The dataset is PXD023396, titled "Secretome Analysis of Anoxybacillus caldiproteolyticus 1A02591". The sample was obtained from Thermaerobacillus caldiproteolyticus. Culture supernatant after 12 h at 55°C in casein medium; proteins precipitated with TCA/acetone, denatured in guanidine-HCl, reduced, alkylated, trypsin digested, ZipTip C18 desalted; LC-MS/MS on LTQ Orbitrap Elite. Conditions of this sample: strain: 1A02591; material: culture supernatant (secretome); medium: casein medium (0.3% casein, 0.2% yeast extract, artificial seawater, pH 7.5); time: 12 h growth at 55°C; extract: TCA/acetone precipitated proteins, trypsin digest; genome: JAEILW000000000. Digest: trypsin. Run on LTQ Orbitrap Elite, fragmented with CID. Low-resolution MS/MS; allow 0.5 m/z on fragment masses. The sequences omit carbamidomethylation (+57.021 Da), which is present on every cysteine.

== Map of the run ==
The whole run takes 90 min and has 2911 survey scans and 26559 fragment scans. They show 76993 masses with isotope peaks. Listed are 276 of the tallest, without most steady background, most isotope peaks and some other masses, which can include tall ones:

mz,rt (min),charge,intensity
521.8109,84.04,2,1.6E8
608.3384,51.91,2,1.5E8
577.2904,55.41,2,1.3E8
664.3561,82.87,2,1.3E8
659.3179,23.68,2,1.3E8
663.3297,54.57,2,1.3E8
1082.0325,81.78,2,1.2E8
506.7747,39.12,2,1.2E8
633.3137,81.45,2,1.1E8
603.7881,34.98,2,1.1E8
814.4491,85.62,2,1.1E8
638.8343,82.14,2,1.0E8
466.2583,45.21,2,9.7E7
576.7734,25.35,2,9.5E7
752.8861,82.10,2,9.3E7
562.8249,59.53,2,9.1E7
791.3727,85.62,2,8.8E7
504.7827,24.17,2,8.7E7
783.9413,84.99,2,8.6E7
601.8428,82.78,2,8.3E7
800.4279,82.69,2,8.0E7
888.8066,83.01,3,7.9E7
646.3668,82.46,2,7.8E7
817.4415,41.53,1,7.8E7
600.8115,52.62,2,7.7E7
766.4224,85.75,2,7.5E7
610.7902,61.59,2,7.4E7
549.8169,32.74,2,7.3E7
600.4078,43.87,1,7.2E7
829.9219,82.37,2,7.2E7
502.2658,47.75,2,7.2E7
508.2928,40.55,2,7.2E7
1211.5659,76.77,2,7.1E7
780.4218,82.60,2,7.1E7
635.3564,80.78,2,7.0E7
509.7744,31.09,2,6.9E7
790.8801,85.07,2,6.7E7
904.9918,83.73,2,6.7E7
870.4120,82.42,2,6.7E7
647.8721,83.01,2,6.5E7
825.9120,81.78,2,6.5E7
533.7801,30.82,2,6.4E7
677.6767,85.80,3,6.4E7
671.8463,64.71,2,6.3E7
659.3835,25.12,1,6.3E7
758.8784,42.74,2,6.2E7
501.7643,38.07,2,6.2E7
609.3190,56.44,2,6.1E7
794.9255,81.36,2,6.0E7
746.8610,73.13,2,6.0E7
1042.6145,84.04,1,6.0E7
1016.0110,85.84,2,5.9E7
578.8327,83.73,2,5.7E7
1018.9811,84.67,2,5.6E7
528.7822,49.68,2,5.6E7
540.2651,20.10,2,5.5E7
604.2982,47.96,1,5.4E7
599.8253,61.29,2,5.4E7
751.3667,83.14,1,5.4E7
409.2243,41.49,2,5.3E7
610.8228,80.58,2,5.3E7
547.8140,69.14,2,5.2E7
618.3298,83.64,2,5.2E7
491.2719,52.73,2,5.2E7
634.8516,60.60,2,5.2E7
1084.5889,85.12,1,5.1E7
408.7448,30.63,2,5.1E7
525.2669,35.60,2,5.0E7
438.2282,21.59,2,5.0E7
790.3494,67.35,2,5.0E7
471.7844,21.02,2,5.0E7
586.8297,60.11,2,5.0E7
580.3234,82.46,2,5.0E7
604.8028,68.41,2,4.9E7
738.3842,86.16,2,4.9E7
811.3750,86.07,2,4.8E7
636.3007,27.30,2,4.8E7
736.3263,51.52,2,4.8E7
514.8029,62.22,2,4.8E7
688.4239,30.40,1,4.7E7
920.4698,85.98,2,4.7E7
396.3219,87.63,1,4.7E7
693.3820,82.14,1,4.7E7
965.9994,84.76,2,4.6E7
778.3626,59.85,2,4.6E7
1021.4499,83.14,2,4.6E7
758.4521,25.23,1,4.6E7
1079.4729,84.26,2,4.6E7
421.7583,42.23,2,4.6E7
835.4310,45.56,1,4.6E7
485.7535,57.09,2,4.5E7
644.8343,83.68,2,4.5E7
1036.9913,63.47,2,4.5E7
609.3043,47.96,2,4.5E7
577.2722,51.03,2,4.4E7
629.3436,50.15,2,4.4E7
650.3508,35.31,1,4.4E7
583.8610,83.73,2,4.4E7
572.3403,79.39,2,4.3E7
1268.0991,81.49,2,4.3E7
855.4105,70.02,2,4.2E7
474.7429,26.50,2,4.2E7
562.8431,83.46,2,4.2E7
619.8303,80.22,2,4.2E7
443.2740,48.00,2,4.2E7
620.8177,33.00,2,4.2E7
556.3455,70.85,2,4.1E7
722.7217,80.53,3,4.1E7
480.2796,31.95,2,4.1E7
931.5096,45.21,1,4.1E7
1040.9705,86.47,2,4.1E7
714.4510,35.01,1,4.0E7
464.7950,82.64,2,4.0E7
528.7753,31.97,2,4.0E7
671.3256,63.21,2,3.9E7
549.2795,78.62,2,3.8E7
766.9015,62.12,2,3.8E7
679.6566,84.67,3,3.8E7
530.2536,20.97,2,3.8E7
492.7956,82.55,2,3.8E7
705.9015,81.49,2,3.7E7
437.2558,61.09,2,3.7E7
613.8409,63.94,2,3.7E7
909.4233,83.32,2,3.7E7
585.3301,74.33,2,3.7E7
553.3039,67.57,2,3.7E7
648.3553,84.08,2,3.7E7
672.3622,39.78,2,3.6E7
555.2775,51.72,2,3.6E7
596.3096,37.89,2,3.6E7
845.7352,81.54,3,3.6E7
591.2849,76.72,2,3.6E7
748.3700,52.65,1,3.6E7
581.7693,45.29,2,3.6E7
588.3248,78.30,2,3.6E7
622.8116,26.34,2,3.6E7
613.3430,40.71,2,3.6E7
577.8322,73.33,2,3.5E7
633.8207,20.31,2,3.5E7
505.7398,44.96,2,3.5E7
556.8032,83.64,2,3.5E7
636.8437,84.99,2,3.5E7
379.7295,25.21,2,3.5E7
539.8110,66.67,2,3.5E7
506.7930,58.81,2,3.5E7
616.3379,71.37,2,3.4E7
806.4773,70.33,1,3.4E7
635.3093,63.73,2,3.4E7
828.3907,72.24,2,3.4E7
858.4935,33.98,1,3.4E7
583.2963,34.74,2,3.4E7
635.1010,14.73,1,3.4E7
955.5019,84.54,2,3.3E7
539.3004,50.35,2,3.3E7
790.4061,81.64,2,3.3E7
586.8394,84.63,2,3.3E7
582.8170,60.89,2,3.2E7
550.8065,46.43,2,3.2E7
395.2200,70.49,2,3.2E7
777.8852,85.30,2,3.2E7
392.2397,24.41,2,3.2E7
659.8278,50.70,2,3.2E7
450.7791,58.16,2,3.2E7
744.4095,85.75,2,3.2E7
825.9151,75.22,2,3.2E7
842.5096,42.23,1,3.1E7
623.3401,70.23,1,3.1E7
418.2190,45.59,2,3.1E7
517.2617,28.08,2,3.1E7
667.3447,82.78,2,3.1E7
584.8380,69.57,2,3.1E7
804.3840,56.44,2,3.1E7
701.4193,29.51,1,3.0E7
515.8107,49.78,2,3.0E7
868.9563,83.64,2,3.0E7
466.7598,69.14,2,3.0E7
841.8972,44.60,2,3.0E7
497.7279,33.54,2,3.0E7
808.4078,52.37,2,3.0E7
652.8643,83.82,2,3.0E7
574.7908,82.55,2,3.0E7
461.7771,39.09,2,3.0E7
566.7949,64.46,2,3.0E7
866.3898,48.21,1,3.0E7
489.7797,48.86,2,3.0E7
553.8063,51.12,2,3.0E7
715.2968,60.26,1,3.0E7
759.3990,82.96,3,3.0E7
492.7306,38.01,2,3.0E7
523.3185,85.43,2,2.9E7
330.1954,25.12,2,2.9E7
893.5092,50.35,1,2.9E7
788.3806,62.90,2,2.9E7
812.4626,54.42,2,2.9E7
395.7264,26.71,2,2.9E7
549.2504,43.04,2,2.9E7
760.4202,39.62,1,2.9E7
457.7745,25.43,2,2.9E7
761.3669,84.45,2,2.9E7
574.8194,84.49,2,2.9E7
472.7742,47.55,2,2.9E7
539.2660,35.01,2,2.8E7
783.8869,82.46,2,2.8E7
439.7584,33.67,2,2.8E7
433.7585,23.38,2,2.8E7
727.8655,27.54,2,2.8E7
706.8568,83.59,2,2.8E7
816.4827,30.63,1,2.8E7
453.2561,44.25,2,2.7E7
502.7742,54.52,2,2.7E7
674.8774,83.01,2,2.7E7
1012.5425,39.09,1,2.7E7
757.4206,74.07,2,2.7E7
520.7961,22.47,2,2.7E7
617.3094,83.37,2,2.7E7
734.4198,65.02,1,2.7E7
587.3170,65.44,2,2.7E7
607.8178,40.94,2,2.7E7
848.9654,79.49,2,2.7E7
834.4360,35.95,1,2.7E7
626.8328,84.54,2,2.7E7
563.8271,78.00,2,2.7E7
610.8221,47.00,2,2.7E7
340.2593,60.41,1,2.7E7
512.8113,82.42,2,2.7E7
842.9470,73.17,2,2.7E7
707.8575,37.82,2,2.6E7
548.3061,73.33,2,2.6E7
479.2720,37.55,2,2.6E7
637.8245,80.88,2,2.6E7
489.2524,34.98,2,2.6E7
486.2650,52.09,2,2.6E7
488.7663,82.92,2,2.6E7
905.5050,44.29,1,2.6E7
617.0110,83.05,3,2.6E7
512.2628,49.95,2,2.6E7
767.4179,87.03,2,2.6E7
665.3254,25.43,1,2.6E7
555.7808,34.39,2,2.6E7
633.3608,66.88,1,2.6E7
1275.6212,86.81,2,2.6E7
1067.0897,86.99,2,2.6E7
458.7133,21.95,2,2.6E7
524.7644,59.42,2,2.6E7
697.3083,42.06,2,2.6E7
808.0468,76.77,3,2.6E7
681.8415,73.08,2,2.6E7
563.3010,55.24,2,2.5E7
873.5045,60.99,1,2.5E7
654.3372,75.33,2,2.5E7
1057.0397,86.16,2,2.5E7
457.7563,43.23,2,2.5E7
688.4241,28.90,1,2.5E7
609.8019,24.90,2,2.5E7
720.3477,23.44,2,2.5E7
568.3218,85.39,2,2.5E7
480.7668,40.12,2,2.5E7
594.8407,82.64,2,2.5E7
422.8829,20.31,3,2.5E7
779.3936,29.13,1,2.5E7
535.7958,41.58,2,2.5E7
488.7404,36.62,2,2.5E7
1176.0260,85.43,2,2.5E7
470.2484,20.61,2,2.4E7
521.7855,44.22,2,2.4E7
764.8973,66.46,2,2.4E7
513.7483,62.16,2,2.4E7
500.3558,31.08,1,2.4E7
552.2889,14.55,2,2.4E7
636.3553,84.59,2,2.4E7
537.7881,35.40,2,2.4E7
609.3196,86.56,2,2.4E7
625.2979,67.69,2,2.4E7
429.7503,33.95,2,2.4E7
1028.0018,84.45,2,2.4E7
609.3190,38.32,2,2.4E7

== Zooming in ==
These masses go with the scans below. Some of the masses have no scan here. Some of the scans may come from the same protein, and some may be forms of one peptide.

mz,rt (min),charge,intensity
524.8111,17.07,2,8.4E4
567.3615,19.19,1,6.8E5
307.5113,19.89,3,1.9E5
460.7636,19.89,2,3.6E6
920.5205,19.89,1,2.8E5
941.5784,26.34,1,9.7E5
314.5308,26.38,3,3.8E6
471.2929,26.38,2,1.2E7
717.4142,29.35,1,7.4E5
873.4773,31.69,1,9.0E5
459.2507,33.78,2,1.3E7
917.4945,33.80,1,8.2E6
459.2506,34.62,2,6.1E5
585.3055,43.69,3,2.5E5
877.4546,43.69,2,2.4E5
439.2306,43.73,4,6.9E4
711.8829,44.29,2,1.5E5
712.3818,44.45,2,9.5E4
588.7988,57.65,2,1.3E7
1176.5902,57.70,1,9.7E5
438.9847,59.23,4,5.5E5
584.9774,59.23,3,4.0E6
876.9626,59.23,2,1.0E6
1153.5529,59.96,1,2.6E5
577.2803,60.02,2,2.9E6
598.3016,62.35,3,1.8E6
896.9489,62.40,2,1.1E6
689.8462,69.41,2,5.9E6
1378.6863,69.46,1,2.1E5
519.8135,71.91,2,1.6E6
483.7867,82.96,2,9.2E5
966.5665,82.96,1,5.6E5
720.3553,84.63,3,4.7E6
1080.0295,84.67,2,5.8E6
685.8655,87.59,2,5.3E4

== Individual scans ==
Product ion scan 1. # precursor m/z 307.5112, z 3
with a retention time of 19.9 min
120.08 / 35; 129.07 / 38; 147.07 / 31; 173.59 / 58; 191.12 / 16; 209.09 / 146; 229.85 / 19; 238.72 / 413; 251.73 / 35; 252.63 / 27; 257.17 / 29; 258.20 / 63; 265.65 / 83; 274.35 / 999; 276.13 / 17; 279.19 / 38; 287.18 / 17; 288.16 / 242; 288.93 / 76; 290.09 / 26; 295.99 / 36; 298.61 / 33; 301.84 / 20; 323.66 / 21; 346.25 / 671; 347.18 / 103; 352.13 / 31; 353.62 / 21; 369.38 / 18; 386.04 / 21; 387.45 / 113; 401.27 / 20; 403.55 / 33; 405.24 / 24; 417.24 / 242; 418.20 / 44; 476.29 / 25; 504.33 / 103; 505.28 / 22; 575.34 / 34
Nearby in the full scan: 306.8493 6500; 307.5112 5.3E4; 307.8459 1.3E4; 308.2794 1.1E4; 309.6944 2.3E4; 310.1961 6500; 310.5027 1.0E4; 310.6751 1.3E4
Assigned peaks:
| m/z | ion |
|---|---|
| 147.07 | y1 |
| 173.59 | y3²⁺ |
| 209.09 | y4²⁺ |
| 257.17 | y2-H2O |
| 288.16 | b5²⁺ |
| 346.25 | y3 |
| 387.45 | y7²⁺ |
| 405.24 | b3 |
| 417.24 | y4 |
| 418.20 | y4 13C |
| 504.33 | b4 |
| 505.28 | b4 13C |
| 575.34 | b5 |
Top candidate: FKEVAAQK (99%)
Protein: Dihydrolipoamide acetyltransferase component of pyruvate dehydrogenase complex (HNR31_000919, A0A7W0BZI2, Thermaerobacillus caldiproteolyticus)

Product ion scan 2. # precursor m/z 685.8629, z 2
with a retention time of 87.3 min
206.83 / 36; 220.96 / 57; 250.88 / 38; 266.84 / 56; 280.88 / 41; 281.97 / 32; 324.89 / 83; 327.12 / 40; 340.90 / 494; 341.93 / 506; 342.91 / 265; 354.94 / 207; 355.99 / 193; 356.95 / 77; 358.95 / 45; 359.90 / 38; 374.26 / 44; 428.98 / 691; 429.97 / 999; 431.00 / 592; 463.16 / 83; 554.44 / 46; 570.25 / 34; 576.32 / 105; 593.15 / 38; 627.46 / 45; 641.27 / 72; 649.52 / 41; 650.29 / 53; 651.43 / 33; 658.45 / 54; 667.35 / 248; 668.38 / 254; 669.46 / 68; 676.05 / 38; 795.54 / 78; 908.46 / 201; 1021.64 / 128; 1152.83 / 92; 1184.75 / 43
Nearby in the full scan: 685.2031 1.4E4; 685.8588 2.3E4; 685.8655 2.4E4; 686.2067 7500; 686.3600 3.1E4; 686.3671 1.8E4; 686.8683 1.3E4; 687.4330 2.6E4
Assigned peaks:
| m/z | ion |
|---|---|
| 340.90 | b3 |
| 463.16 | y4 |
| 576.32 | y5 |
| 795.54 | b7 |
| 908.46 | b8 |
| 1021.64 | b9 |
| 1152.83 | b10 |
Top candidate: LLNDPELLLMEA (50%)
Protein: Dihydrolipoamide acetyltransferase component of pyruvate dehydrogenase complex (HNR31_000919, A0A7W0BZI2, Thermaerobacillus caldiproteolyticus), if the peptide is right

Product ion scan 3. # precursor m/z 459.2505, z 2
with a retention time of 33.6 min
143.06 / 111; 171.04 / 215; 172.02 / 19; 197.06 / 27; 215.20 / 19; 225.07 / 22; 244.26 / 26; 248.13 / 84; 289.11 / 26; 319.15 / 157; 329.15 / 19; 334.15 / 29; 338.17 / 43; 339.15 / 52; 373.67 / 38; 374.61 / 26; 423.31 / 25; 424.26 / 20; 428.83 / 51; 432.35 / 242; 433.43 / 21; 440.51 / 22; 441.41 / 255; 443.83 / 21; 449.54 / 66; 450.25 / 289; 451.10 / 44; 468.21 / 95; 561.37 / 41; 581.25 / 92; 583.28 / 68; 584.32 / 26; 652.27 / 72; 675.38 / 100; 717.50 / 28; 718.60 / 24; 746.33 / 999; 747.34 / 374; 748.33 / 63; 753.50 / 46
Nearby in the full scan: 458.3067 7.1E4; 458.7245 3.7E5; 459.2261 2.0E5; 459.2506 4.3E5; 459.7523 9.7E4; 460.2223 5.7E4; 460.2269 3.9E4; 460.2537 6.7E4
Assigned peaks:
| m/z | ion |
|---|---|
| 215.20 | a2 |
| 225.07 | b2-H2O |
| 248.13 | y2 |
| 319.15 | y3 |
| 329.15 | a3 |
| 338.17 | y6²⁺ |
| 339.15 | b3-H2O |
| 432.35 | y4 |
| 433.43 | y4 13C |
| 450.25 | parent-H2O²⁺ |
| 468.21 | b4-H2O |
| 561.37 | y5 |
| 581.25 | b5-H2O |
| 652.27 | b6-H2O |
| 675.38 | y6 |
| 753.50 | b7-H2O |
Top candidate: EINELATK (99%)
Protein: Dihydrolipoamide acetyltransferase component of pyruvate dehydrogenase complex (HNR31_000919, A0A7W0BZI2, Thermaerobacillus caldiproteolyticus)

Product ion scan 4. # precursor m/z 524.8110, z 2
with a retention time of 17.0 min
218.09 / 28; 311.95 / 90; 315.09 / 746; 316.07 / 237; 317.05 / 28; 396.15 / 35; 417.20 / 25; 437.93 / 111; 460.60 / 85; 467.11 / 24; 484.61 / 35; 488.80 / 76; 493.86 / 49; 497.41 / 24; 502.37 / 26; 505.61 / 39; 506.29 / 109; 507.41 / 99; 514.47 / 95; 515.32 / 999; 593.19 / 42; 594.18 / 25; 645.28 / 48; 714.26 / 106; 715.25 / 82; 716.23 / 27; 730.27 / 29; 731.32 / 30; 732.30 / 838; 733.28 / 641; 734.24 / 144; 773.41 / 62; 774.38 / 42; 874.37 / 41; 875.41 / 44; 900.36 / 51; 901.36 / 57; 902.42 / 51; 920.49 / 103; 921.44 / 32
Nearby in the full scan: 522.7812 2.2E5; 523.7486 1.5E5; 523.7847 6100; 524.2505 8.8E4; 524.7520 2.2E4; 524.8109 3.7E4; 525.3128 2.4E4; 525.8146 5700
Assigned peaks:
| m/z | ion |
|---|---|
| 417.20 | y4 |
| 460.60 | y8²⁺ |
| 645.28 | y6 |
| 773.41 | y7 |
| 774.38 | b7 |
| 920.49 | y8 |
| 921.44 | y8 13C |
Top candidate: KFKEVAAQK (75%)
Protein: Dihydrolipoamide acetyltransferase component of pyruvate dehydrogenase complex (HNR31_000919, A0A7W0BZI2, Thermaerobacillus caldiproteolyticus), if the peptide is right

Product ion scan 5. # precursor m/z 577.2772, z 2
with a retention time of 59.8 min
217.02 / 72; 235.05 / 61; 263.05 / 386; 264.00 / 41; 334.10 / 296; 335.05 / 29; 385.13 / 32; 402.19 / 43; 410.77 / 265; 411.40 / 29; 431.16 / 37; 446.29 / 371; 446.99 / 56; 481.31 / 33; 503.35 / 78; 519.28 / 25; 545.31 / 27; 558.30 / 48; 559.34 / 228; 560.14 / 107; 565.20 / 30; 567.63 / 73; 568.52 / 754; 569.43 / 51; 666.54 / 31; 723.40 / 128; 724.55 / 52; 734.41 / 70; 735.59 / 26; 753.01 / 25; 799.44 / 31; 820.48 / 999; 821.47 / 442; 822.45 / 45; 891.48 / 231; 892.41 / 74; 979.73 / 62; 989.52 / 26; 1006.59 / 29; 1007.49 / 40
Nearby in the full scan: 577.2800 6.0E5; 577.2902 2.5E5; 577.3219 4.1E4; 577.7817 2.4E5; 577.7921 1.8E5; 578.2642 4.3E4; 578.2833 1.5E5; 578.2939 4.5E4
Assigned peaks:
| m/z | ion |
|---|---|
| 235.05 | a2 |
| 263.05 | b2 |
| 334.10 | b3 |
| 410.77 | y7²⁺ |
| 431.16 | b4 |
| 446.29 | y8²⁺ |
| 503.35 | y4 |
| 568.52 | parent-H2O²⁺ |
| 723.40 | y6 |
| 724.55 | y6 13C |
| 820.48 | y7 |
| 821.47 | y7 13C |
| 891.48 | y8 |
| 892.41 | y8 13C |
| 1006.59 | y9 |
| 1007.49 | b9 |
Top candidate: FDAPGYENLK (99%)
Protein: Dihydrolipoamide acetyltransferase component of pyruvate dehydrogenase complex (HNR31_000919, A0A7W0BZI2, Thermaerobacillus caldiproteolyticus)

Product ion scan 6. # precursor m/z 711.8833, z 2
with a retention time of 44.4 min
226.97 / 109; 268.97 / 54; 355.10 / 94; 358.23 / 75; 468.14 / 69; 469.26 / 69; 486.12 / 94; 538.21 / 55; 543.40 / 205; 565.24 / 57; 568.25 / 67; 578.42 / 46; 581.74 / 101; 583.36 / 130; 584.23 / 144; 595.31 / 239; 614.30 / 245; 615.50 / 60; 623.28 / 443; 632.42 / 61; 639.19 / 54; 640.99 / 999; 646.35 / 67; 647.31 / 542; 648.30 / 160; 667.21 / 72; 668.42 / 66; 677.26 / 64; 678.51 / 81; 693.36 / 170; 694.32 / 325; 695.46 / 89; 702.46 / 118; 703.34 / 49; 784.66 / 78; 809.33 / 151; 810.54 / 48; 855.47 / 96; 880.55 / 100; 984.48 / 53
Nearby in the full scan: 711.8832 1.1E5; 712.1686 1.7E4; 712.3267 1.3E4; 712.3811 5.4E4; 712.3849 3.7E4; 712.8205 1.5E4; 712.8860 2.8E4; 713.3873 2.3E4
Assigned peaks:
| m/z | ion |
|---|---|
| 543.40 | y5 |
| 568.25 | b6 |
| 583.36 | y12-H2O²⁺ |
| 614.30 | y6 |
| 639.19 | b7 |
| 640.99 | y13²⁺ |
| 693.36 | b8-NH3 |
| 784.66 | y8 |
| 809.33 | b9 |
| 855.47 | y9 |
| 880.55 | b10 |
| 984.48 | y10 |
Top candidate: AAPAQEAAVAPVEAK (90%)
Protein: Dihydrolipoamide acetyltransferase component of pyruvate dehydrogenase complex (HNR31_000919, A0A7W0BZI2, Thermaerobacillus caldiproteolyticus)

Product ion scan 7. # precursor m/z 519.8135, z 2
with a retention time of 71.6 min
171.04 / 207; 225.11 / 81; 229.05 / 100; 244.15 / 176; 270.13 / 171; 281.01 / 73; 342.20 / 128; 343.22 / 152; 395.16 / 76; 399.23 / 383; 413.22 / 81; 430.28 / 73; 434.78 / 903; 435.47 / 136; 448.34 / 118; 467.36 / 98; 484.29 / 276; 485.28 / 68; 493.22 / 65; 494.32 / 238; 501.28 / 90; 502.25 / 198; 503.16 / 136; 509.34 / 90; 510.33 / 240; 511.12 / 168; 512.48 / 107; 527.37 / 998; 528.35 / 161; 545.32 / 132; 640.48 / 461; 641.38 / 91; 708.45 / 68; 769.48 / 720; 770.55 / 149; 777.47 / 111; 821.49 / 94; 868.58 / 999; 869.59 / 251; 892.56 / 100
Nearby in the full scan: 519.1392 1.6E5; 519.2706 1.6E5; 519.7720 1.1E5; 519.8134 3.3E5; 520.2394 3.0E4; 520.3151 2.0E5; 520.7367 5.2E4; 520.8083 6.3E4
Assigned peaks:
| m/z | ion |
|---|---|
| 171.04 | b2 |
| 270.13 | b3 |
| 343.22 | y3 |
| 399.23 | b4 |
| 413.22 | y4-NH3 |
| 430.28 | y4 |
| 434.78 | y8²⁺ |
| 484.29 | y9²⁺ or a5 |
| 494.32 | b5-H2O |
| 509.34 | y5-H2O |
| 510.33 | y5-NH3 |
| 512.48 | b5 |
| 527.37 | y5 |
| 528.35 | y5 13C |
| 640.48 | y6 |
| 641.38 | y6 13C |
| 769.48 | y7 |
| 770.55 | y7 13C |
| 868.58 | y8 |
| 869.59 | y8 13C |
| 892.56 | b9 |
Top candidate: AVVEIPSPVK (99%)
Protein: Dihydrolipoamide acetyltransferase component of pyruvate dehydrogenase complex (HNR31_000919, A0A7W0BZI2, Thermaerobacillus caldiproteolyticus)

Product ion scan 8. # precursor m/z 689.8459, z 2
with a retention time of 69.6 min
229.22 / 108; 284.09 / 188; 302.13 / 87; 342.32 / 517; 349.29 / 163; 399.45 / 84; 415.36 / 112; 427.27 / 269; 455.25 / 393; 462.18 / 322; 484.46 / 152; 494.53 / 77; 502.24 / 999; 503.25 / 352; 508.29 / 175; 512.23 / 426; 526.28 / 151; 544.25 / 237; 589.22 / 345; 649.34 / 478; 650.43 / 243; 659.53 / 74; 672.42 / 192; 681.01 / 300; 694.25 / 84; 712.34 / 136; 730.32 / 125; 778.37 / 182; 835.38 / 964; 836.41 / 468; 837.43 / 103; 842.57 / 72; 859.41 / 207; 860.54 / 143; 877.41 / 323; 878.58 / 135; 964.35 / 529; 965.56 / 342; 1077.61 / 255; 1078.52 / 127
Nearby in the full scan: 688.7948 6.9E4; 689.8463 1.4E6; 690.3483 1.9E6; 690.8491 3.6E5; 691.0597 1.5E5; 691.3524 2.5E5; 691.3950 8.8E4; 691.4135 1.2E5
Assigned peaks:
| m/z | ion |
|---|---|
| 284.09 | b3-H2O |
| 302.13 | b3 |
| 415.36 | b4 |
| 502.24 | y4 |
| 503.25 | y4 13C |
| 526.28 | b5-H2O |
| 544.25 | b5 |
| 589.22 | y10²⁺ |
| 649.34 | y5 |
| 650.43 | y5 13C |
| 681.01 | parent-H2O²⁺ |
| 712.34 | b7-H2O |
| 730.32 | b7 |
| 778.37 | y6 |
| 835.38 | y7 |
| 836.41 | y7 13C |
| 859.41 | b8-H2O |
| 860.54 | b8-H2O 13C |
| 877.41 | b8 |
| 878.58 | b8 13C |
| 964.35 | y8 |
| 1077.61 | y9 |
| 1078.52 | y9 13C |
Top candidate: TTVLEGEFPETR (99%)
Protein: Dihydrolipoamide acetyltransferase component of pyruvate dehydrogenase complex (HNR31_000919, A0A7W0BZI2, Thermaerobacillus caldiproteolyticus)

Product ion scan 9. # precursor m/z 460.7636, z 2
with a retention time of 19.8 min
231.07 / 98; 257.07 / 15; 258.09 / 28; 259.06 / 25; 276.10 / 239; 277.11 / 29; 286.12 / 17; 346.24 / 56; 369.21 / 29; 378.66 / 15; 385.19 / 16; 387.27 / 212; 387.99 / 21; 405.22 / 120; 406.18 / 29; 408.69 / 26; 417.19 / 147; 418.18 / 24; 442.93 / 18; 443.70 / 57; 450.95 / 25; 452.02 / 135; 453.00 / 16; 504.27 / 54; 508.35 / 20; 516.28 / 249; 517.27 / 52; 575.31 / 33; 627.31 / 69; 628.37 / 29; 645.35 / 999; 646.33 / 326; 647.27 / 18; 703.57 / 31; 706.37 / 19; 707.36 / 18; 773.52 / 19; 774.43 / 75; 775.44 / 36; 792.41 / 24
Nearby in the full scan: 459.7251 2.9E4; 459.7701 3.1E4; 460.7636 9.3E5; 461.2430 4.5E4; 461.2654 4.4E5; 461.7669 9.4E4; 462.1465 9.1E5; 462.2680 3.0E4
Same neutral mass as scan 1, at another charge and at about the same time. Shared peaks include that scan's b3, b4, b5, y3 and y4.
Assigned peaks:
| m/z | ion |
|---|---|
| 276.10 | b2 |
| 346.24 | y3 |
| 387.27 | b3-H2O or y7²⁺ |
| 405.22 | b3 |
| 406.18 | b3 13C |
| 417.19 | y4 |
| 418.18 | y4 13C |
| 452.02 | parent-H2O²⁺ |
| 504.27 | b4 |
| 516.28 | y5 |
| 517.27 | y5 13C |
| 575.31 | b5 |
| 627.31 | y6-H2O |
| 645.35 | y6 |
| 774.43 | b7 |
| 775.44 | b7 13C |
Top candidate: FKEVAAQK (99%)
Protein: Dihydrolipoamide acetyltransferase component of pyruvate dehydrogenase complex (HNR31_000919, A0A7W0BZI2, Thermaerobacillus caldiproteolyticus)

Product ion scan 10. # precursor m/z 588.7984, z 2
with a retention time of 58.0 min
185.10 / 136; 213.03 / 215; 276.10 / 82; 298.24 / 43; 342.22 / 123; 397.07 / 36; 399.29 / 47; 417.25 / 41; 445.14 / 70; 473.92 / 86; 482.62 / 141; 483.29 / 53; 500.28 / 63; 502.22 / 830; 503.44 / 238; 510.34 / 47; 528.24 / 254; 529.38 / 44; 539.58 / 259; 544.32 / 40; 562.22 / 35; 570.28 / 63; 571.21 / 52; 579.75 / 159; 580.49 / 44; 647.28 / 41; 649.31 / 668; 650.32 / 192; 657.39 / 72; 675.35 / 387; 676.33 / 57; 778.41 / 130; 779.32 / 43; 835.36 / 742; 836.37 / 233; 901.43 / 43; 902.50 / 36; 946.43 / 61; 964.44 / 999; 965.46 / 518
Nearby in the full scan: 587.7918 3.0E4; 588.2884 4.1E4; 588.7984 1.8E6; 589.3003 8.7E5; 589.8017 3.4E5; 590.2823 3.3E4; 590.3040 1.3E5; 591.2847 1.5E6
Against scan 8, this peptide measures about 202.10 Da lighter. Recurring here: that scan's y4, y5, y6, y7 and y8. Moved by the same mass: that scan's b4 to 213.03 (b2 here), b5 to 342.22 (b3 here), b7 to 528.24 (b5 here), b8 to 675.35 (b6 here).
Assigned peaks:
| m/z | ion |
|---|---|
| 185.10 | a2 |
| 213.03 | b2 |
| 276.10 | y2 |
| 342.22 | b3 |
| 399.29 | b4 |
| 473.92 | y8-H2O²⁺ |
| 482.62 | y8²⁺ |
| 500.28 | a5 |
| 502.22 | y4 |
| 510.34 | b5-H2O |
| 528.24 | b5 |
| 529.38 | b5 13C |
| 539.58 | y9²⁺ |
| 579.75 | parent-H2O²⁺ |
| 647.28 | a6 |
| 649.31 | y5 |
| 650.32 | y5 13C |
| 657.39 | b6-H2O |
| 675.35 | b6 |
| 676.33 | b6 13C |
| 778.41 | y6 |
| 779.32 | y6 13C |
| 835.36 | y7 |
| 836.37 | y7 13C |
| 901.43 | b8 |
| 946.43 | y8-H2O |
| 964.44 | y8 |
| 965.46 | y8 13C |
Top candidate: VLEGEFPETR (99%)
Protein: Dihydrolipoamide acetyltransferase component of pyruvate dehydrogenase complex (HNR31_000919, A0A7W0BZI2, Thermaerobacillus caldiproteolyticus)

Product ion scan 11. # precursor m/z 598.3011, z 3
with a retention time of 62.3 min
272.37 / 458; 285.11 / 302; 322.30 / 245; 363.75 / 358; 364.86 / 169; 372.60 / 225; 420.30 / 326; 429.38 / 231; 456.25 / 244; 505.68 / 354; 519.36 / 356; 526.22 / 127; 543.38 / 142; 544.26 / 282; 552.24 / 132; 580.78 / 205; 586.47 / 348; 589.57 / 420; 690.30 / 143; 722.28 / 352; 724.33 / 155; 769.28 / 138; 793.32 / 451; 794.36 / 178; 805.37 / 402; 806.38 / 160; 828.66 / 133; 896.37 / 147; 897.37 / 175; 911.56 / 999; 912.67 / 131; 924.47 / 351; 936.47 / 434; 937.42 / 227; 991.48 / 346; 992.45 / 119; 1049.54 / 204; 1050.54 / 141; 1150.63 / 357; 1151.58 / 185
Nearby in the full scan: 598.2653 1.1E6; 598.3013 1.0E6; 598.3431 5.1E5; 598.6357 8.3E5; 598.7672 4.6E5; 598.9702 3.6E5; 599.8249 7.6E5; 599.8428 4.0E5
Assigned peaks:
| m/z | ion |
|---|---|
| 322.30 | b6²⁺ |
| 372.60 | b7²⁺ |
| 420.30 | b8-H2O²⁺ |
| 429.38 | b8²⁺ |
| 519.36 | y14³⁺ |
| 526.22 | b5-H2O |
| 543.38 | y5-H2O or b10-H2O²⁺ |
| 544.26 | b5 |
| 552.24 | b10²⁺ |
| 690.30 | y6 |
| 724.33 | b13²⁺ |
| 805.37 | y7 |
| 806.38 | y7 13C |
| 828.66 | y15²⁺ |
| 936.47 | y8 |
| 937.42 | y8 13C |
| 1049.54 | y9 |
| 1050.54 | y9 13C |
| 1150.63 | y10 |
| 1151.58 | y10 13C |
Top candidate: HTAPHVTLMDEVDVTK (99%)
Protein: Dihydrolipoamide acetyltransferase component of pyruvate dehydrogenase complex (HNR31_000919, A0A7W0BZI2, Thermaerobacillus caldiproteolyticus)

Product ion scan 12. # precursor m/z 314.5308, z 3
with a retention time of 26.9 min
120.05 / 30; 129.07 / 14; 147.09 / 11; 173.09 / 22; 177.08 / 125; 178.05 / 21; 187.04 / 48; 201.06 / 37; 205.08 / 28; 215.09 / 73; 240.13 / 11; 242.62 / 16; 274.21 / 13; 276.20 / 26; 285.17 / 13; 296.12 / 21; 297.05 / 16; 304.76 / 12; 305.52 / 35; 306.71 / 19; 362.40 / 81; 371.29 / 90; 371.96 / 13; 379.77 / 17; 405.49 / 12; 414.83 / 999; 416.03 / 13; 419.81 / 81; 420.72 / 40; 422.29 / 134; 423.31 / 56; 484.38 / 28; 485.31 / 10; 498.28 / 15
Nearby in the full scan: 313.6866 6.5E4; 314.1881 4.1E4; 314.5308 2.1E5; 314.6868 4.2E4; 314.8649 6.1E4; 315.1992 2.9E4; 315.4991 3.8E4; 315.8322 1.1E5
Assigned peaks:
| m/z | ion |
|---|---|
| 173.09 | a2 |
| 201.06 | b2 |
| 362.40 | y6-H2O²⁺ |
| 371.29 | y6²⁺ |
| 414.83 | y7²⁺ |
| 484.38 | y4 |
| 485.31 | y4 13C |
Top candidate: ISEKPIVR (99%)
Protein: Dihydrolipoamide acetyltransferase component of pyruvate dehydrogenase complex (HNR31_000919, A0A7W0BZI2, Thermaerobacillus caldiproteolyticus)

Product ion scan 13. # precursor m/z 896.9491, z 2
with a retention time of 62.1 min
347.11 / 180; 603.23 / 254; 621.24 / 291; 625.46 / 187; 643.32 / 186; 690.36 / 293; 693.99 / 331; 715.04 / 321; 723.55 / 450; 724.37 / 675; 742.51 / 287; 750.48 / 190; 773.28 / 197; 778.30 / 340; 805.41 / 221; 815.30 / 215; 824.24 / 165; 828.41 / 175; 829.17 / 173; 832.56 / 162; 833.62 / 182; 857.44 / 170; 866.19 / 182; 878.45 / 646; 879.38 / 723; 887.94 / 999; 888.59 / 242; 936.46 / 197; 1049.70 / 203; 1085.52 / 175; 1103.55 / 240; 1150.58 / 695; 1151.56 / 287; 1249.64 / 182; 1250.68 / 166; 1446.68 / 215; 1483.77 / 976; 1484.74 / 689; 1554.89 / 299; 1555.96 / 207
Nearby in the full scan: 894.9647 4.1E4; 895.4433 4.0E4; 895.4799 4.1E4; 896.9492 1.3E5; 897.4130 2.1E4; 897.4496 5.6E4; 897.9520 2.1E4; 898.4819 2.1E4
The same neutral mass as scan 11, in a different charge state and at about the same time. Shared peaks include that scan's y6, y7, y8, y9, y10 and y15²⁺.
Assigned peaks:
| m/z | ion |
|---|---|
| 347.11 | y3 |
| 625.46 | y11²⁺ or b6-H2O |
| 643.32 | b6 |
| 690.36 | y6 |
| 693.99 | y12²⁺ |
| 742.51 | y13²⁺ |
| 778.30 | y14²⁺ |
| 805.41 | y7 |
| 828.41 | y15²⁺ |
| 857.44 | b8 |
| 887.94 | parent-H2O²⁺ |
| 936.46 | y8 |
| 1049.70 | y9 |
| 1085.52 | b10-H2O |
| 1103.55 | b10 |
| 1150.58 | y10 |
| 1151.56 | y10 13C |
| 1249.64 | y11 |
| 1250.68 | y11 13C |
| 1446.68 | b13 |
| 1483.77 | y13 |
| 1484.74 | y13 13C |
| 1554.89 | y14 |
| 1555.96 | y14 13C |
Top candidate: HTAPHVTLMDEVDVTK (99%)
Protein: Dihydrolipoamide acetyltransferase component of pyruvate dehydrogenase complex (HNR31_000919, A0A7W0BZI2, Thermaerobacillus caldiproteolyticus)

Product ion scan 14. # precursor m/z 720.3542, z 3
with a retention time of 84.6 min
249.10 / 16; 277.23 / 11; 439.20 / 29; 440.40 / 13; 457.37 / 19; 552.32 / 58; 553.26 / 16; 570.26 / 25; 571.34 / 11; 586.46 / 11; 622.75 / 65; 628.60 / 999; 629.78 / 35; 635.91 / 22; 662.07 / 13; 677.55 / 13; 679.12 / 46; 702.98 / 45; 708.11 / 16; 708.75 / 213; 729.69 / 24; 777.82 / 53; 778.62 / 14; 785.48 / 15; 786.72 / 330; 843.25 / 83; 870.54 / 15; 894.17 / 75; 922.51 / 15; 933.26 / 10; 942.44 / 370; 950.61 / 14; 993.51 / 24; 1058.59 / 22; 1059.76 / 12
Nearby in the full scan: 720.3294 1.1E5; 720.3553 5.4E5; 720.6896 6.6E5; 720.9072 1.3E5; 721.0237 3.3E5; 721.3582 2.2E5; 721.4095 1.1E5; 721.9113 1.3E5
Assigned peaks:
| m/z | ion |
|---|---|
| 628.60 | y17³⁺ |
| 679.12 | y12²⁺ |
| 729.69 | y13²⁺ |
| 786.72 | y14²⁺ |
| 843.25 | y15²⁺ |
| 942.44 | y17²⁺ |
Top candidate: EFPTLNTSIDDATEEVIHK (90%)
Protein: Dihydrolipoamide acetyltransferase component of pyruvate dehydrogenase complex (HNR31_000919, A0A7W0BZI2, Thermaerobacillus caldiproteolyticus)

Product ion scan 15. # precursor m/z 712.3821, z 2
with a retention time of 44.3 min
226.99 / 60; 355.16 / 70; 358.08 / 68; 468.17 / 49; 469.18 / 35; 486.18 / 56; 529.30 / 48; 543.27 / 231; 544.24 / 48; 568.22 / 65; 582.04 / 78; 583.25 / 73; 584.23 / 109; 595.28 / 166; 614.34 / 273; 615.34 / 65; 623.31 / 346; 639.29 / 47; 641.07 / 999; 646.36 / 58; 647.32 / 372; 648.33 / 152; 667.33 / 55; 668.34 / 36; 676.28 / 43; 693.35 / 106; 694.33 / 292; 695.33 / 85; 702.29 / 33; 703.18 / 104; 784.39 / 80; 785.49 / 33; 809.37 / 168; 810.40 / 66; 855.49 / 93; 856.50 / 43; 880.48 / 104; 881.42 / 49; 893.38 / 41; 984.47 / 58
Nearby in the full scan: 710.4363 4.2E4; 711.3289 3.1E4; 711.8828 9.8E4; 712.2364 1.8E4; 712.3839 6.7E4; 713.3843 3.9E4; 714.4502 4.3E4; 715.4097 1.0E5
Assigned peaks:
| m/z | ion |
|---|---|
| 543.27 | y5 |
| 544.24 | y5 13C |
| 568.22 | b6 |
| 614.34 | y6 |
| 615.34 | y6 13C |
| 639.29 | b7 |
| 641.07 | y13²⁺ |
| 667.33 | y14-H2O²⁺ |
| 676.28 | y14²⁺ |
| 693.35 | b8-NH3 |
| 703.18 | parent-H2O²⁺ |
| 784.39 | y8 |
| 785.49 | y8 13C |
| 809.37 | b9 |
| 810.40 | b9 13C |
| 855.49 | y9 |
| 856.50 | y9 13C |
| 880.48 | b10 |
| 881.42 | b10 13C |
| 984.47 | y10 |
Top candidate: AAPAQEAAVAPVEAK with an M+1 precursor (99%)
Protein: Dihydrolipoamide acetyltransferase component of pyruvate dehydrogenase complex (HNR31_000919, A0A7W0BZI2, Thermaerobacillus caldiproteolyticus)

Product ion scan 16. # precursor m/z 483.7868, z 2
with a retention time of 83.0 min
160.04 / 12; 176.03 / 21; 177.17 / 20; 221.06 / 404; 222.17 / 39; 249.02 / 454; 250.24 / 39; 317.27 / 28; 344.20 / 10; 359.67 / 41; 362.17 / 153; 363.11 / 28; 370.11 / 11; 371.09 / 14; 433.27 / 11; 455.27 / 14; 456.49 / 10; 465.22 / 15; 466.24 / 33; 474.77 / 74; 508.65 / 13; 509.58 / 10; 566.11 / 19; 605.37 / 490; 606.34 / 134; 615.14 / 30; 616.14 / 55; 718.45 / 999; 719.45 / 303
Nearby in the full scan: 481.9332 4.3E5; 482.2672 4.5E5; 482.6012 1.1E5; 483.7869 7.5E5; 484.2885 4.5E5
Assigned peaks:
| m/z | ion |
|---|---|
| 221.06 | a2 |
| 249.02 | b2 |
| 359.67 | y6²⁺ |
| 362.17 | b3 |
| 363.11 | b3 13C |
| 474.77 | parent-H2O²⁺ |
| 605.37 | y5 |
| 606.34 | y5 13C |
| 718.45 | y6 |
| 719.45 | y6 13C |
Top candidate: TFLPYVVK (99%)
Protein: Dihydrolipoamide acetyltransferase component of pyruvate dehydrogenase complex (HNR31_000919, A0A7W0BZI2, Thermaerobacillus caldiproteolyticus)

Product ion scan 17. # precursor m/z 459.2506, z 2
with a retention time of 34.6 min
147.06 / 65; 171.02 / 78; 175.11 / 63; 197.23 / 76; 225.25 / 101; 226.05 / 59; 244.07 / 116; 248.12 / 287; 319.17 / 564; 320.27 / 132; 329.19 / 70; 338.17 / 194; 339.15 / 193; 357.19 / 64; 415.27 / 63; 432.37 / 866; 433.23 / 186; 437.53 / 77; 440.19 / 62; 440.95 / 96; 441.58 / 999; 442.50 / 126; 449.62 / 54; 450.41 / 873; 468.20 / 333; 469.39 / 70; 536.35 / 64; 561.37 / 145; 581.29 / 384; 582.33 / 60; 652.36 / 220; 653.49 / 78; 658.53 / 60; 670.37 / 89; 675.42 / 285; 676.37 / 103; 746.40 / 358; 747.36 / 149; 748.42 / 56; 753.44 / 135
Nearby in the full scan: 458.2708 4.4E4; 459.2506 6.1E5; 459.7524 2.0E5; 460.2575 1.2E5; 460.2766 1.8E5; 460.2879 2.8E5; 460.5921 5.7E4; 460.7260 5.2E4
The same precursor as scan 3. The peaks in common include that scan's y2, y3, y4, y5, y6 and y6²⁺.
Assigned peaks:
| m/z | ion |
|---|---|
| 147.06 | y1 |
| 225.25 | b2-H2O |
| 248.12 | y2 |
| 319.17 | y3 |
| 329.19 | a3 |
| 338.17 | y6²⁺ |
| 357.19 | b3 |
| 415.27 | y4-NH3 |
| 432.37 | y4 |
| 433.23 | y4 13C |
| 450.41 | parent-H2O²⁺ |
| 468.20 | b4-H2O |
| 469.39 | b4-H2O 13C |
| 561.37 | y5 |
| 581.29 | b5-H2O |
| 652.36 | b6-H2O |
| 670.37 | b6 |
| 675.42 | y6 |
| 676.37 | y6 13C |
| 753.44 | b7-H2O |
Top candidate: EINELATK (99%)
Protein: Dihydrolipoamide acetyltransferase component of pyruvate dehydrogenase complex (HNR31_000919, A0A7W0BZI2, Thermaerobacillus caldiproteolyticus)

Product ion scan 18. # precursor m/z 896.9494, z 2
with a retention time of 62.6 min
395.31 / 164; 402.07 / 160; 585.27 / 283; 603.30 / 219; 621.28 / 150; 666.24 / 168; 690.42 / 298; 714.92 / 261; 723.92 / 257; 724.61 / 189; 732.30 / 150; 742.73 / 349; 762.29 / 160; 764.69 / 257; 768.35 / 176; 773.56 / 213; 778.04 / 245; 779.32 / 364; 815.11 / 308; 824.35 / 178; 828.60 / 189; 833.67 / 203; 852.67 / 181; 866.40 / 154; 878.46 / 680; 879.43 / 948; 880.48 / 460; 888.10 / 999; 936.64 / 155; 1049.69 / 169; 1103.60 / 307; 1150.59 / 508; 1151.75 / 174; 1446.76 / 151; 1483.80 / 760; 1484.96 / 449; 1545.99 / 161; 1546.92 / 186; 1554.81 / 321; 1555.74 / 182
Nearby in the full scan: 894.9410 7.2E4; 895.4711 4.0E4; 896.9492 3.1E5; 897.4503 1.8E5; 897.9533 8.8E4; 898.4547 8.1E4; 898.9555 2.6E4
The same precursor as scan 13. Recurring here: scan 13's y8, y9, y10, y13, y13²⁺, y14, y14²⁺ and y15²⁺.
Assigned peaks:
| m/z | ion |
|---|---|
| 690.42 | y6 |
| 723.92 | b13²⁺ |
| 742.73 | y13²⁺ |
| 773.56 | b14²⁺ |
| 778.04 | y14²⁺ |
| 828.60 | y15²⁺ |
| 888.10 | parent-H2O²⁺ |
| 936.64 | y8 |
| 1049.69 | y9 |
| 1103.60 | b10 |
| 1150.59 | y10 |
| 1151.75 | y10 13C |
| 1446.76 | b13 |
| 1483.80 | y13 |
| 1484.96 | y13 13C |
| 1554.81 | y14 |
| 1555.74 | y14 13C |
Top candidate: HTAPHVTLMDEVDVTK (99%)
Protein: Dihydrolipoamide acetyltransferase component of pyruvate dehydrogenase complex (HNR31_000919, A0A7W0BZI2, Thermaerobacillus caldiproteolyticus)

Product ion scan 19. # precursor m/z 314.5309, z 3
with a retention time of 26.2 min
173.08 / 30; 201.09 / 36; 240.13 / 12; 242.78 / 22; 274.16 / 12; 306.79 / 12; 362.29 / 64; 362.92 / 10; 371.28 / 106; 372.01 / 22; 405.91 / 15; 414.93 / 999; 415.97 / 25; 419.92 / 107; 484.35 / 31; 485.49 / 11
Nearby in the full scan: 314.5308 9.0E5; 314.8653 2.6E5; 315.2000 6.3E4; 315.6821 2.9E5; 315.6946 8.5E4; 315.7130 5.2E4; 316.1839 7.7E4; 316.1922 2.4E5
The same precursor as scan 12. The peaks in common include that scan's b2, y4, y6²⁺ and y7²⁺.
Assigned peaks:
| m/z | ion |
|---|---|
| 173.08 | a2 |
| 201.09 | b2 |
| 242.78 | y4²⁺ |
| 362.29 | y6-H2O²⁺ |
| 371.28 | y6²⁺ |
| 414.93 | y7²⁺ |
| 484.35 | y4 |
| 485.49 | y4 13C |
Top candidate: ISEKPIVR (99%)
Protein: Dihydrolipoamide acetyltransferase component of pyruvate dehydrogenase complex (HNR31_000919, A0A7W0BZI2, Thermaerobacillus caldiproteolyticus)

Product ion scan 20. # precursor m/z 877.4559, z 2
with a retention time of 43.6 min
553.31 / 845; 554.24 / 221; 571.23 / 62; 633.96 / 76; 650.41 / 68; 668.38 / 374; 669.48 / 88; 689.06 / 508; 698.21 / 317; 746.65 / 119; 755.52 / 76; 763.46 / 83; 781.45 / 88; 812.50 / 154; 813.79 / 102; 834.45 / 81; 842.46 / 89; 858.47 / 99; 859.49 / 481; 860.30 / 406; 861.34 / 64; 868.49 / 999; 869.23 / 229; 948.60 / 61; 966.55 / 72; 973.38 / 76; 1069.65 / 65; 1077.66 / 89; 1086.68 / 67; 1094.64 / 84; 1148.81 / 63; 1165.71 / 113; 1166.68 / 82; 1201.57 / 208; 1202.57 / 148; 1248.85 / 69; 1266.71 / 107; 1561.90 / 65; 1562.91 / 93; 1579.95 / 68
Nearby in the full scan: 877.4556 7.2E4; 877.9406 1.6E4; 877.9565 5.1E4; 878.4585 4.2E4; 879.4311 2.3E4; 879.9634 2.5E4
Assigned peaks:
| m/z | ion |
|---|---|
| 553.31 | y4 |
| 554.24 | y4 13C |
| 571.23 | b6-H2O |
| 633.96 | y11²⁺ |
| 650.41 | y5-H2O |
| 668.38 | y5 |
| 669.48 | y5 13C |
| 689.06 | y13-H2O²⁺ |
| 698.21 | y13²⁺ |
| 755.52 | y14²⁺ |
| 763.46 | y6-H2O |
| 781.45 | y6 |
| 834.45 | y7-H2O |
| 868.49 | parent-H2O²⁺ |
| 869.23 | parent-NH3²⁺ |
| 948.60 | y8-H2O |
| 966.55 | y8 |
| 973.38 | b10 |
| 1069.65 | b11-NH3 |
| 1077.66 | y9-NH3 |
| 1086.68 | b11 |
| 1094.64 | y9 |
| 1165.71 | y10 |
| 1166.68 | y10 13C |
| 1201.57 | b12 |
| 1202.57 | b12 13C |
| 1266.71 | y11 |
| 1561.90 | b15-H2O |
| 1579.95 | b15 |
Top candidate: MIDGATAQNALN[Deamidated]HIKR (98%)
Protein: Dihydrolipoamide acetyltransferase component of pyruvate dehydrogenase complex (HNR31_000919, A0A7W0BZI2, Thermaerobacillus caldiproteolyticus)

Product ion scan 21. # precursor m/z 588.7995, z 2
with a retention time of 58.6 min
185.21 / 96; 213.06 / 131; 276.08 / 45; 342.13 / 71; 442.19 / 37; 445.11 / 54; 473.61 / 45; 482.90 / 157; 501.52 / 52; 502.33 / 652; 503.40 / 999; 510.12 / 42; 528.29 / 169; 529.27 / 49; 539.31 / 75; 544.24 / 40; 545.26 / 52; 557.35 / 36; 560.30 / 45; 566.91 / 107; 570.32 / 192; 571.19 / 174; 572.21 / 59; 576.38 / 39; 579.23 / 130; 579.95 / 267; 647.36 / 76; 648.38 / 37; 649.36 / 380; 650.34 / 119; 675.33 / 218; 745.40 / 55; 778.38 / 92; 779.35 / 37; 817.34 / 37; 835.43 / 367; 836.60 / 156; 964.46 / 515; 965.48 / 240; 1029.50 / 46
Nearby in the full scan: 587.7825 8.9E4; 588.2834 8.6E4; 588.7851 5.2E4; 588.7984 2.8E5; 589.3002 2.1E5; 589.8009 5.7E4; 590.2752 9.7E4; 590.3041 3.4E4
The same precursor as scan 10. Shared peaks include that scan's y2, y4, y5, y6, y7, y8, y8²⁺ and y9²⁺.
Assigned peaks:
| m/z | ion |
|---|---|
| 185.21 | a2 |
| 213.06 | b2 |
| 276.08 | y2 |
| 342.13 | b3 |
| 482.90 | y8²⁺ |
| 502.33 | y4 |
| 528.29 | b5 |
| 529.27 | b5 13C |
| 539.31 | y9²⁺ |
| 579.95 | parent-H2O²⁺ |
| 647.36 | a6 |
| 649.36 | y5 |
| 650.34 | y5 13C |
| 675.33 | b6 |
| 778.38 | y6 |
| 779.35 | y6 13C |
| 817.34 | y7-H2O |
| 835.43 | y7 |
| 836.60 | y7 13C |
| 964.46 | y8 |
| 965.48 | y8 13C |
Top candidate: VLEGEFPETR (99%)
Protein: Dihydrolipoamide acetyltransferase component of pyruvate dehydrogenase complex (HNR31_000919, A0A7W0BZI2, Thermaerobacillus caldiproteolyticus)

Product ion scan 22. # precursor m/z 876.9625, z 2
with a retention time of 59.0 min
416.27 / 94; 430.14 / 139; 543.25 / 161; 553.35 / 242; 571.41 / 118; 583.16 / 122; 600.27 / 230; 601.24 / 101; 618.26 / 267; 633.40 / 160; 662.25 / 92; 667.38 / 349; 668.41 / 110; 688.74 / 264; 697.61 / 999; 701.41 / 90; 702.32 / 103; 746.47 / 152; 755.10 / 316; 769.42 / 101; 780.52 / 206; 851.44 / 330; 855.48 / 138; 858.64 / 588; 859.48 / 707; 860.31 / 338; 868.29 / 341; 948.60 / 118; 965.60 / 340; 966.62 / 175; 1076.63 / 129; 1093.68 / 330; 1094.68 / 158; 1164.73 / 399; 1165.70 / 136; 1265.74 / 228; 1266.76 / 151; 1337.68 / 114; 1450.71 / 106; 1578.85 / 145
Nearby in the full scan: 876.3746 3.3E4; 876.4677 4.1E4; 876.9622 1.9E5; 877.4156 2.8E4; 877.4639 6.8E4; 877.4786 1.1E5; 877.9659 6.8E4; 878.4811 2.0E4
Assigned peaks:
| m/z | ion |
|---|---|
| 416.27 | y3 |
| 553.35 | y4 |
| 571.41 | b6-H2O |
| 583.16 | y10²⁺ |
| 633.40 | y11²⁺ |
| 667.38 | y5 |
| 668.41 | y5 13C |
| 697.61 | y13²⁺ |
| 755.10 | y14²⁺ |
| 780.52 | y6 |
| 851.44 | y7 |
| 868.29 | parent-H2O²⁺ |
| 948.60 | y8-NH3 |
| 965.60 | y8 |
| 966.62 | y8 13C |
| 1076.63 | y9-NH3 |
| 1093.68 | y9 |
| 1094.68 | y9 13C |
| 1164.73 | y10 |
| 1165.70 | y10 13C |
| 1265.74 | y11 |
| 1266.76 | y11 13C |
| 1337.68 | b13 |
| 1450.71 | b14 |
| 1578.85 | b15 |
Top candidate: MIDGATAQNALNHIKR (99%)
Protein: Dihydrolipoamide acetyltransferase component of pyruvate dehydrogenase complex (HNR31_000919, A0A7W0BZI2, Thermaerobacillus caldiproteolyticus)

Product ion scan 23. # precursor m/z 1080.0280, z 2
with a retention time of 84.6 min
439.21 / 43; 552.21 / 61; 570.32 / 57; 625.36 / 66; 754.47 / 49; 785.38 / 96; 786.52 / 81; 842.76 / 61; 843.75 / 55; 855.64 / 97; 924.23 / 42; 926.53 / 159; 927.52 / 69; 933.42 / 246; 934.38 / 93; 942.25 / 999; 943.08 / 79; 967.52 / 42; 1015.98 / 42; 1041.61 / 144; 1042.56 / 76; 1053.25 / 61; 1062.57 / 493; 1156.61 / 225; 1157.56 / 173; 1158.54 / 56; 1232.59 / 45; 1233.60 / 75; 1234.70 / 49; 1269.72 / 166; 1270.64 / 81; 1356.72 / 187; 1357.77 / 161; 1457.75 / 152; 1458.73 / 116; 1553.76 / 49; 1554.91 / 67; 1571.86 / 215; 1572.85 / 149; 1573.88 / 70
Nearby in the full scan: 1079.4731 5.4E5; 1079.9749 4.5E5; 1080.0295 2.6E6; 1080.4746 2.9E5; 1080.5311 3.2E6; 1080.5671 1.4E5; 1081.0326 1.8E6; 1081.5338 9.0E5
Assigned peaks:
| m/z | ion |
|---|---|
| 570.32 | b5-H2O |
| 625.36 | y5 |
| 754.47 | y6 |
| 785.38 | b7-H2O |
| 855.64 | y7 |
| 926.53 | y8 |
| 927.52 | y8 13C |
| 942.25 | y17²⁺ |
| 1041.61 | y9 |
| 1042.56 | y9 13C |
| 1156.61 | y10 |
| 1157.56 | y10 13C |
| 1233.60 | b11 |
| 1234.70 | b11 13C |
| 1269.72 | y11 |
| 1270.64 | y11 13C |
| 1356.72 | y12 |
| 1357.77 | y12 13C |
| 1457.75 | y13 |
| 1458.73 | y13 13C |
| 1553.76 | y14-H2O |
| 1554.91 | y14-NH3 |
| 1571.86 | y14 |
| 1572.85 | y14 13C |
Top candidate: EFPTLNTSIDDATEEVIHK (99%)
Protein: Dihydrolipoamide acetyltransferase component of pyruvate dehydrogenase complex (HNR31_000919, A0A7W0BZI2, Thermaerobacillus caldiproteolyticus)

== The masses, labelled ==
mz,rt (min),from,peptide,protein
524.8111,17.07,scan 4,KFKEVAAQK (uncertain),"Dihydrolipoamide acetyltransferase component of pyruvate dehydrogenase complex (A0A7W0BZI2), if the peptide is right"
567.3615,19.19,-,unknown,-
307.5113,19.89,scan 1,FKEVAAQK,Dihydrolipoamide acetyltransferase component of pyruvate dehydrogenase complex (A0A7W0BZI2)
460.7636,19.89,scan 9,FKEVAAQK,Dihydrolipoamide acetyltransferase component of pyruvate dehydrogenase complex (A0A7W0BZI2)
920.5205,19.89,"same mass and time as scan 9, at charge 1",FKEVAAQK,Dihydrolipoamide acetyltransferase component of pyruvate dehydrogenase complex (A0A7W0BZI2)
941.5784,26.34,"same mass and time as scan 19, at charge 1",ISEKPIVR,Dihydrolipoamide acetyltransferase component of pyruvate dehydrogenase complex (A0A7W0BZI2)
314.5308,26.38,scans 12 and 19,ISEKPIVR,Dihydrolipoamide acetyltransferase component of pyruvate dehydrogenase complex (A0A7W0BZI2)
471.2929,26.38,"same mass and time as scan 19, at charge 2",ISEKPIVR,Dihydrolipoamide acetyltransferase component of pyruvate dehydrogenase complex (A0A7W0BZI2)
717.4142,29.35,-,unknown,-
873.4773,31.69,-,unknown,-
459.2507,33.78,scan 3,EINELATK,Dihydrolipoamide acetyltransferase component of pyruvate dehydrogenase complex (A0A7W0BZI2)
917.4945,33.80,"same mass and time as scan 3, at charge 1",EINELATK,Dihydrolipoamide acetyltransferase component of pyruvate dehydrogenase complex (A0A7W0BZI2)
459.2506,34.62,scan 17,EINELATK,Dihydrolipoamide acetyltransferase component of pyruvate dehydrogenase complex (A0A7W0BZI2)
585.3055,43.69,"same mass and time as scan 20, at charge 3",MIDGATAQNALN[Deamidated]HIKR,Dihydrolipoamide acetyltransferase component of pyruvate dehydrogenase complex (A0A7W0BZI2)
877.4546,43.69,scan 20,MIDGATAQNALN[Deamidated]HIKR,Dihydrolipoamide acetyltransferase component of pyruvate dehydrogenase complex (A0A7W0BZI2)
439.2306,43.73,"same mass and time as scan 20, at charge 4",MIDGATAQNALN[Deamidated]HIKR,Dihydrolipoamide acetyltransferase component of pyruvate dehydrogenase complex (A0A7W0BZI2)
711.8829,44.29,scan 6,AAPAQEAAVAPVEAK,Dihydrolipoamide acetyltransferase component of pyruvate dehydrogenase complex (A0A7W0BZI2)
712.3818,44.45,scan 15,AAPAQEAAVAPVEAK with an M+1 precursor,Dihydrolipoamide acetyltransferase component of pyruvate dehydrogenase complex (A0A7W0BZI2)
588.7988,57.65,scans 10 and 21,VLEGEFPETR,Dihydrolipoamide acetyltransferase component of pyruvate dehydrogenase complex (A0A7W0BZI2)
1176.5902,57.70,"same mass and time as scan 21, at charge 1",VLEGEFPETR,Dihydrolipoamide acetyltransferase component of pyruvate dehydrogenase complex (A0A7W0BZI2)
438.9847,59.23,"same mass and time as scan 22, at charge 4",MIDGATAQNALNHIKR,Dihydrolipoamide acetyltransferase component of pyruvate dehydrogenase complex (A0A7W0BZI2)
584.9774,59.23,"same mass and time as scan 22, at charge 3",MIDGATAQNALNHIKR,Dihydrolipoamide acetyltransferase component of pyruvate dehydrogenase complex (A0A7W0BZI2)
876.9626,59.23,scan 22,MIDGATAQNALNHIKR,Dihydrolipoamide acetyltransferase component of pyruvate dehydrogenase complex (A0A7W0BZI2)
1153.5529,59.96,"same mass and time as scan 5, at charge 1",FDAPGYENLK,Dihydrolipoamide acetyltransferase component of pyruvate dehydrogenase complex (A0A7W0BZI2)
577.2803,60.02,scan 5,FDAPGYENLK,Dihydrolipoamide acetyltransferase component of pyruvate dehydrogenase complex (A0A7W0BZI2)
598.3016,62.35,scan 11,HTAPHVTLMDEVDVTK,Dihydrolipoamide acetyltransferase component of pyruvate dehydrogenase complex (A0A7W0BZI2)
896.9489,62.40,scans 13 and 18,HTAPHVTLMDEVDVTK,Dihydrolipoamide acetyltransferase component of pyruvate dehydrogenase complex (A0A7W0BZI2)
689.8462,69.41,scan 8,TTVLEGEFPETR,Dihydrolipoamide acetyltransferase component of pyruvate dehydrogenase complex (A0A7W0BZI2)
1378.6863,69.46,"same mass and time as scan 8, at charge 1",TTVLEGEFPETR,Dihydrolipoamide acetyltransferase component of pyruvate dehydrogenase complex (A0A7W0BZI2)
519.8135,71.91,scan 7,AVVEIPSPVK,Dihydrolipoamide acetyltransferase component of pyruvate dehydrogenase complex (A0A7W0BZI2)
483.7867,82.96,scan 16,TFLPYVVK,Dihydrolipoamide acetyltransferase component of pyruvate dehydrogenase complex (A0A7W0BZI2)
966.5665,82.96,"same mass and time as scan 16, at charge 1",TFLPYVVK,Dihydrolipoamide acetyltransferase component of pyruvate dehydrogenase complex (A0A7W0BZI2)
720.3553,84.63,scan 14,EFPTLNTSIDDATEEVIHK,Dihydrolipoamide acetyltransferase component of pyruvate dehydrogenase complex (A0A7W0BZI2)
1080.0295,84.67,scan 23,EFPTLNTSIDDATEEVIHK,Dihydrolipoamide acetyltransferase component of pyruvate dehydrogenase complex (A0A7W0BZI2)
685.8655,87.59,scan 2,LLNDPELLLMEA (only a guess),"Dihydrolipoamide acetyltransferase component of pyruvate dehydrogenase complex (A0A7W0BZI2), if the peptide is right"

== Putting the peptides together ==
- Scans 1, 3, 5, 6, 7, 8, 9, 10, 11, 12, 13, 14, 15, 16, 17, 18, 19, 20, 21, 22 and 23: 12 peptides of Dihydrolipoamide acetyltransferase component of pyruvate dehydrogenase complex (HNR31_000919, A0A7W0BZI2, Thermaerobacillus caldiproteolyticus). These scans cover residues 44-53, 76-85, 169-183, 196-207, 226-241, 249-256, 261-268, 276-294, 328-335, 381-388 and 408-423 of its 435 residues. Scans 2 and 4 may belong here too.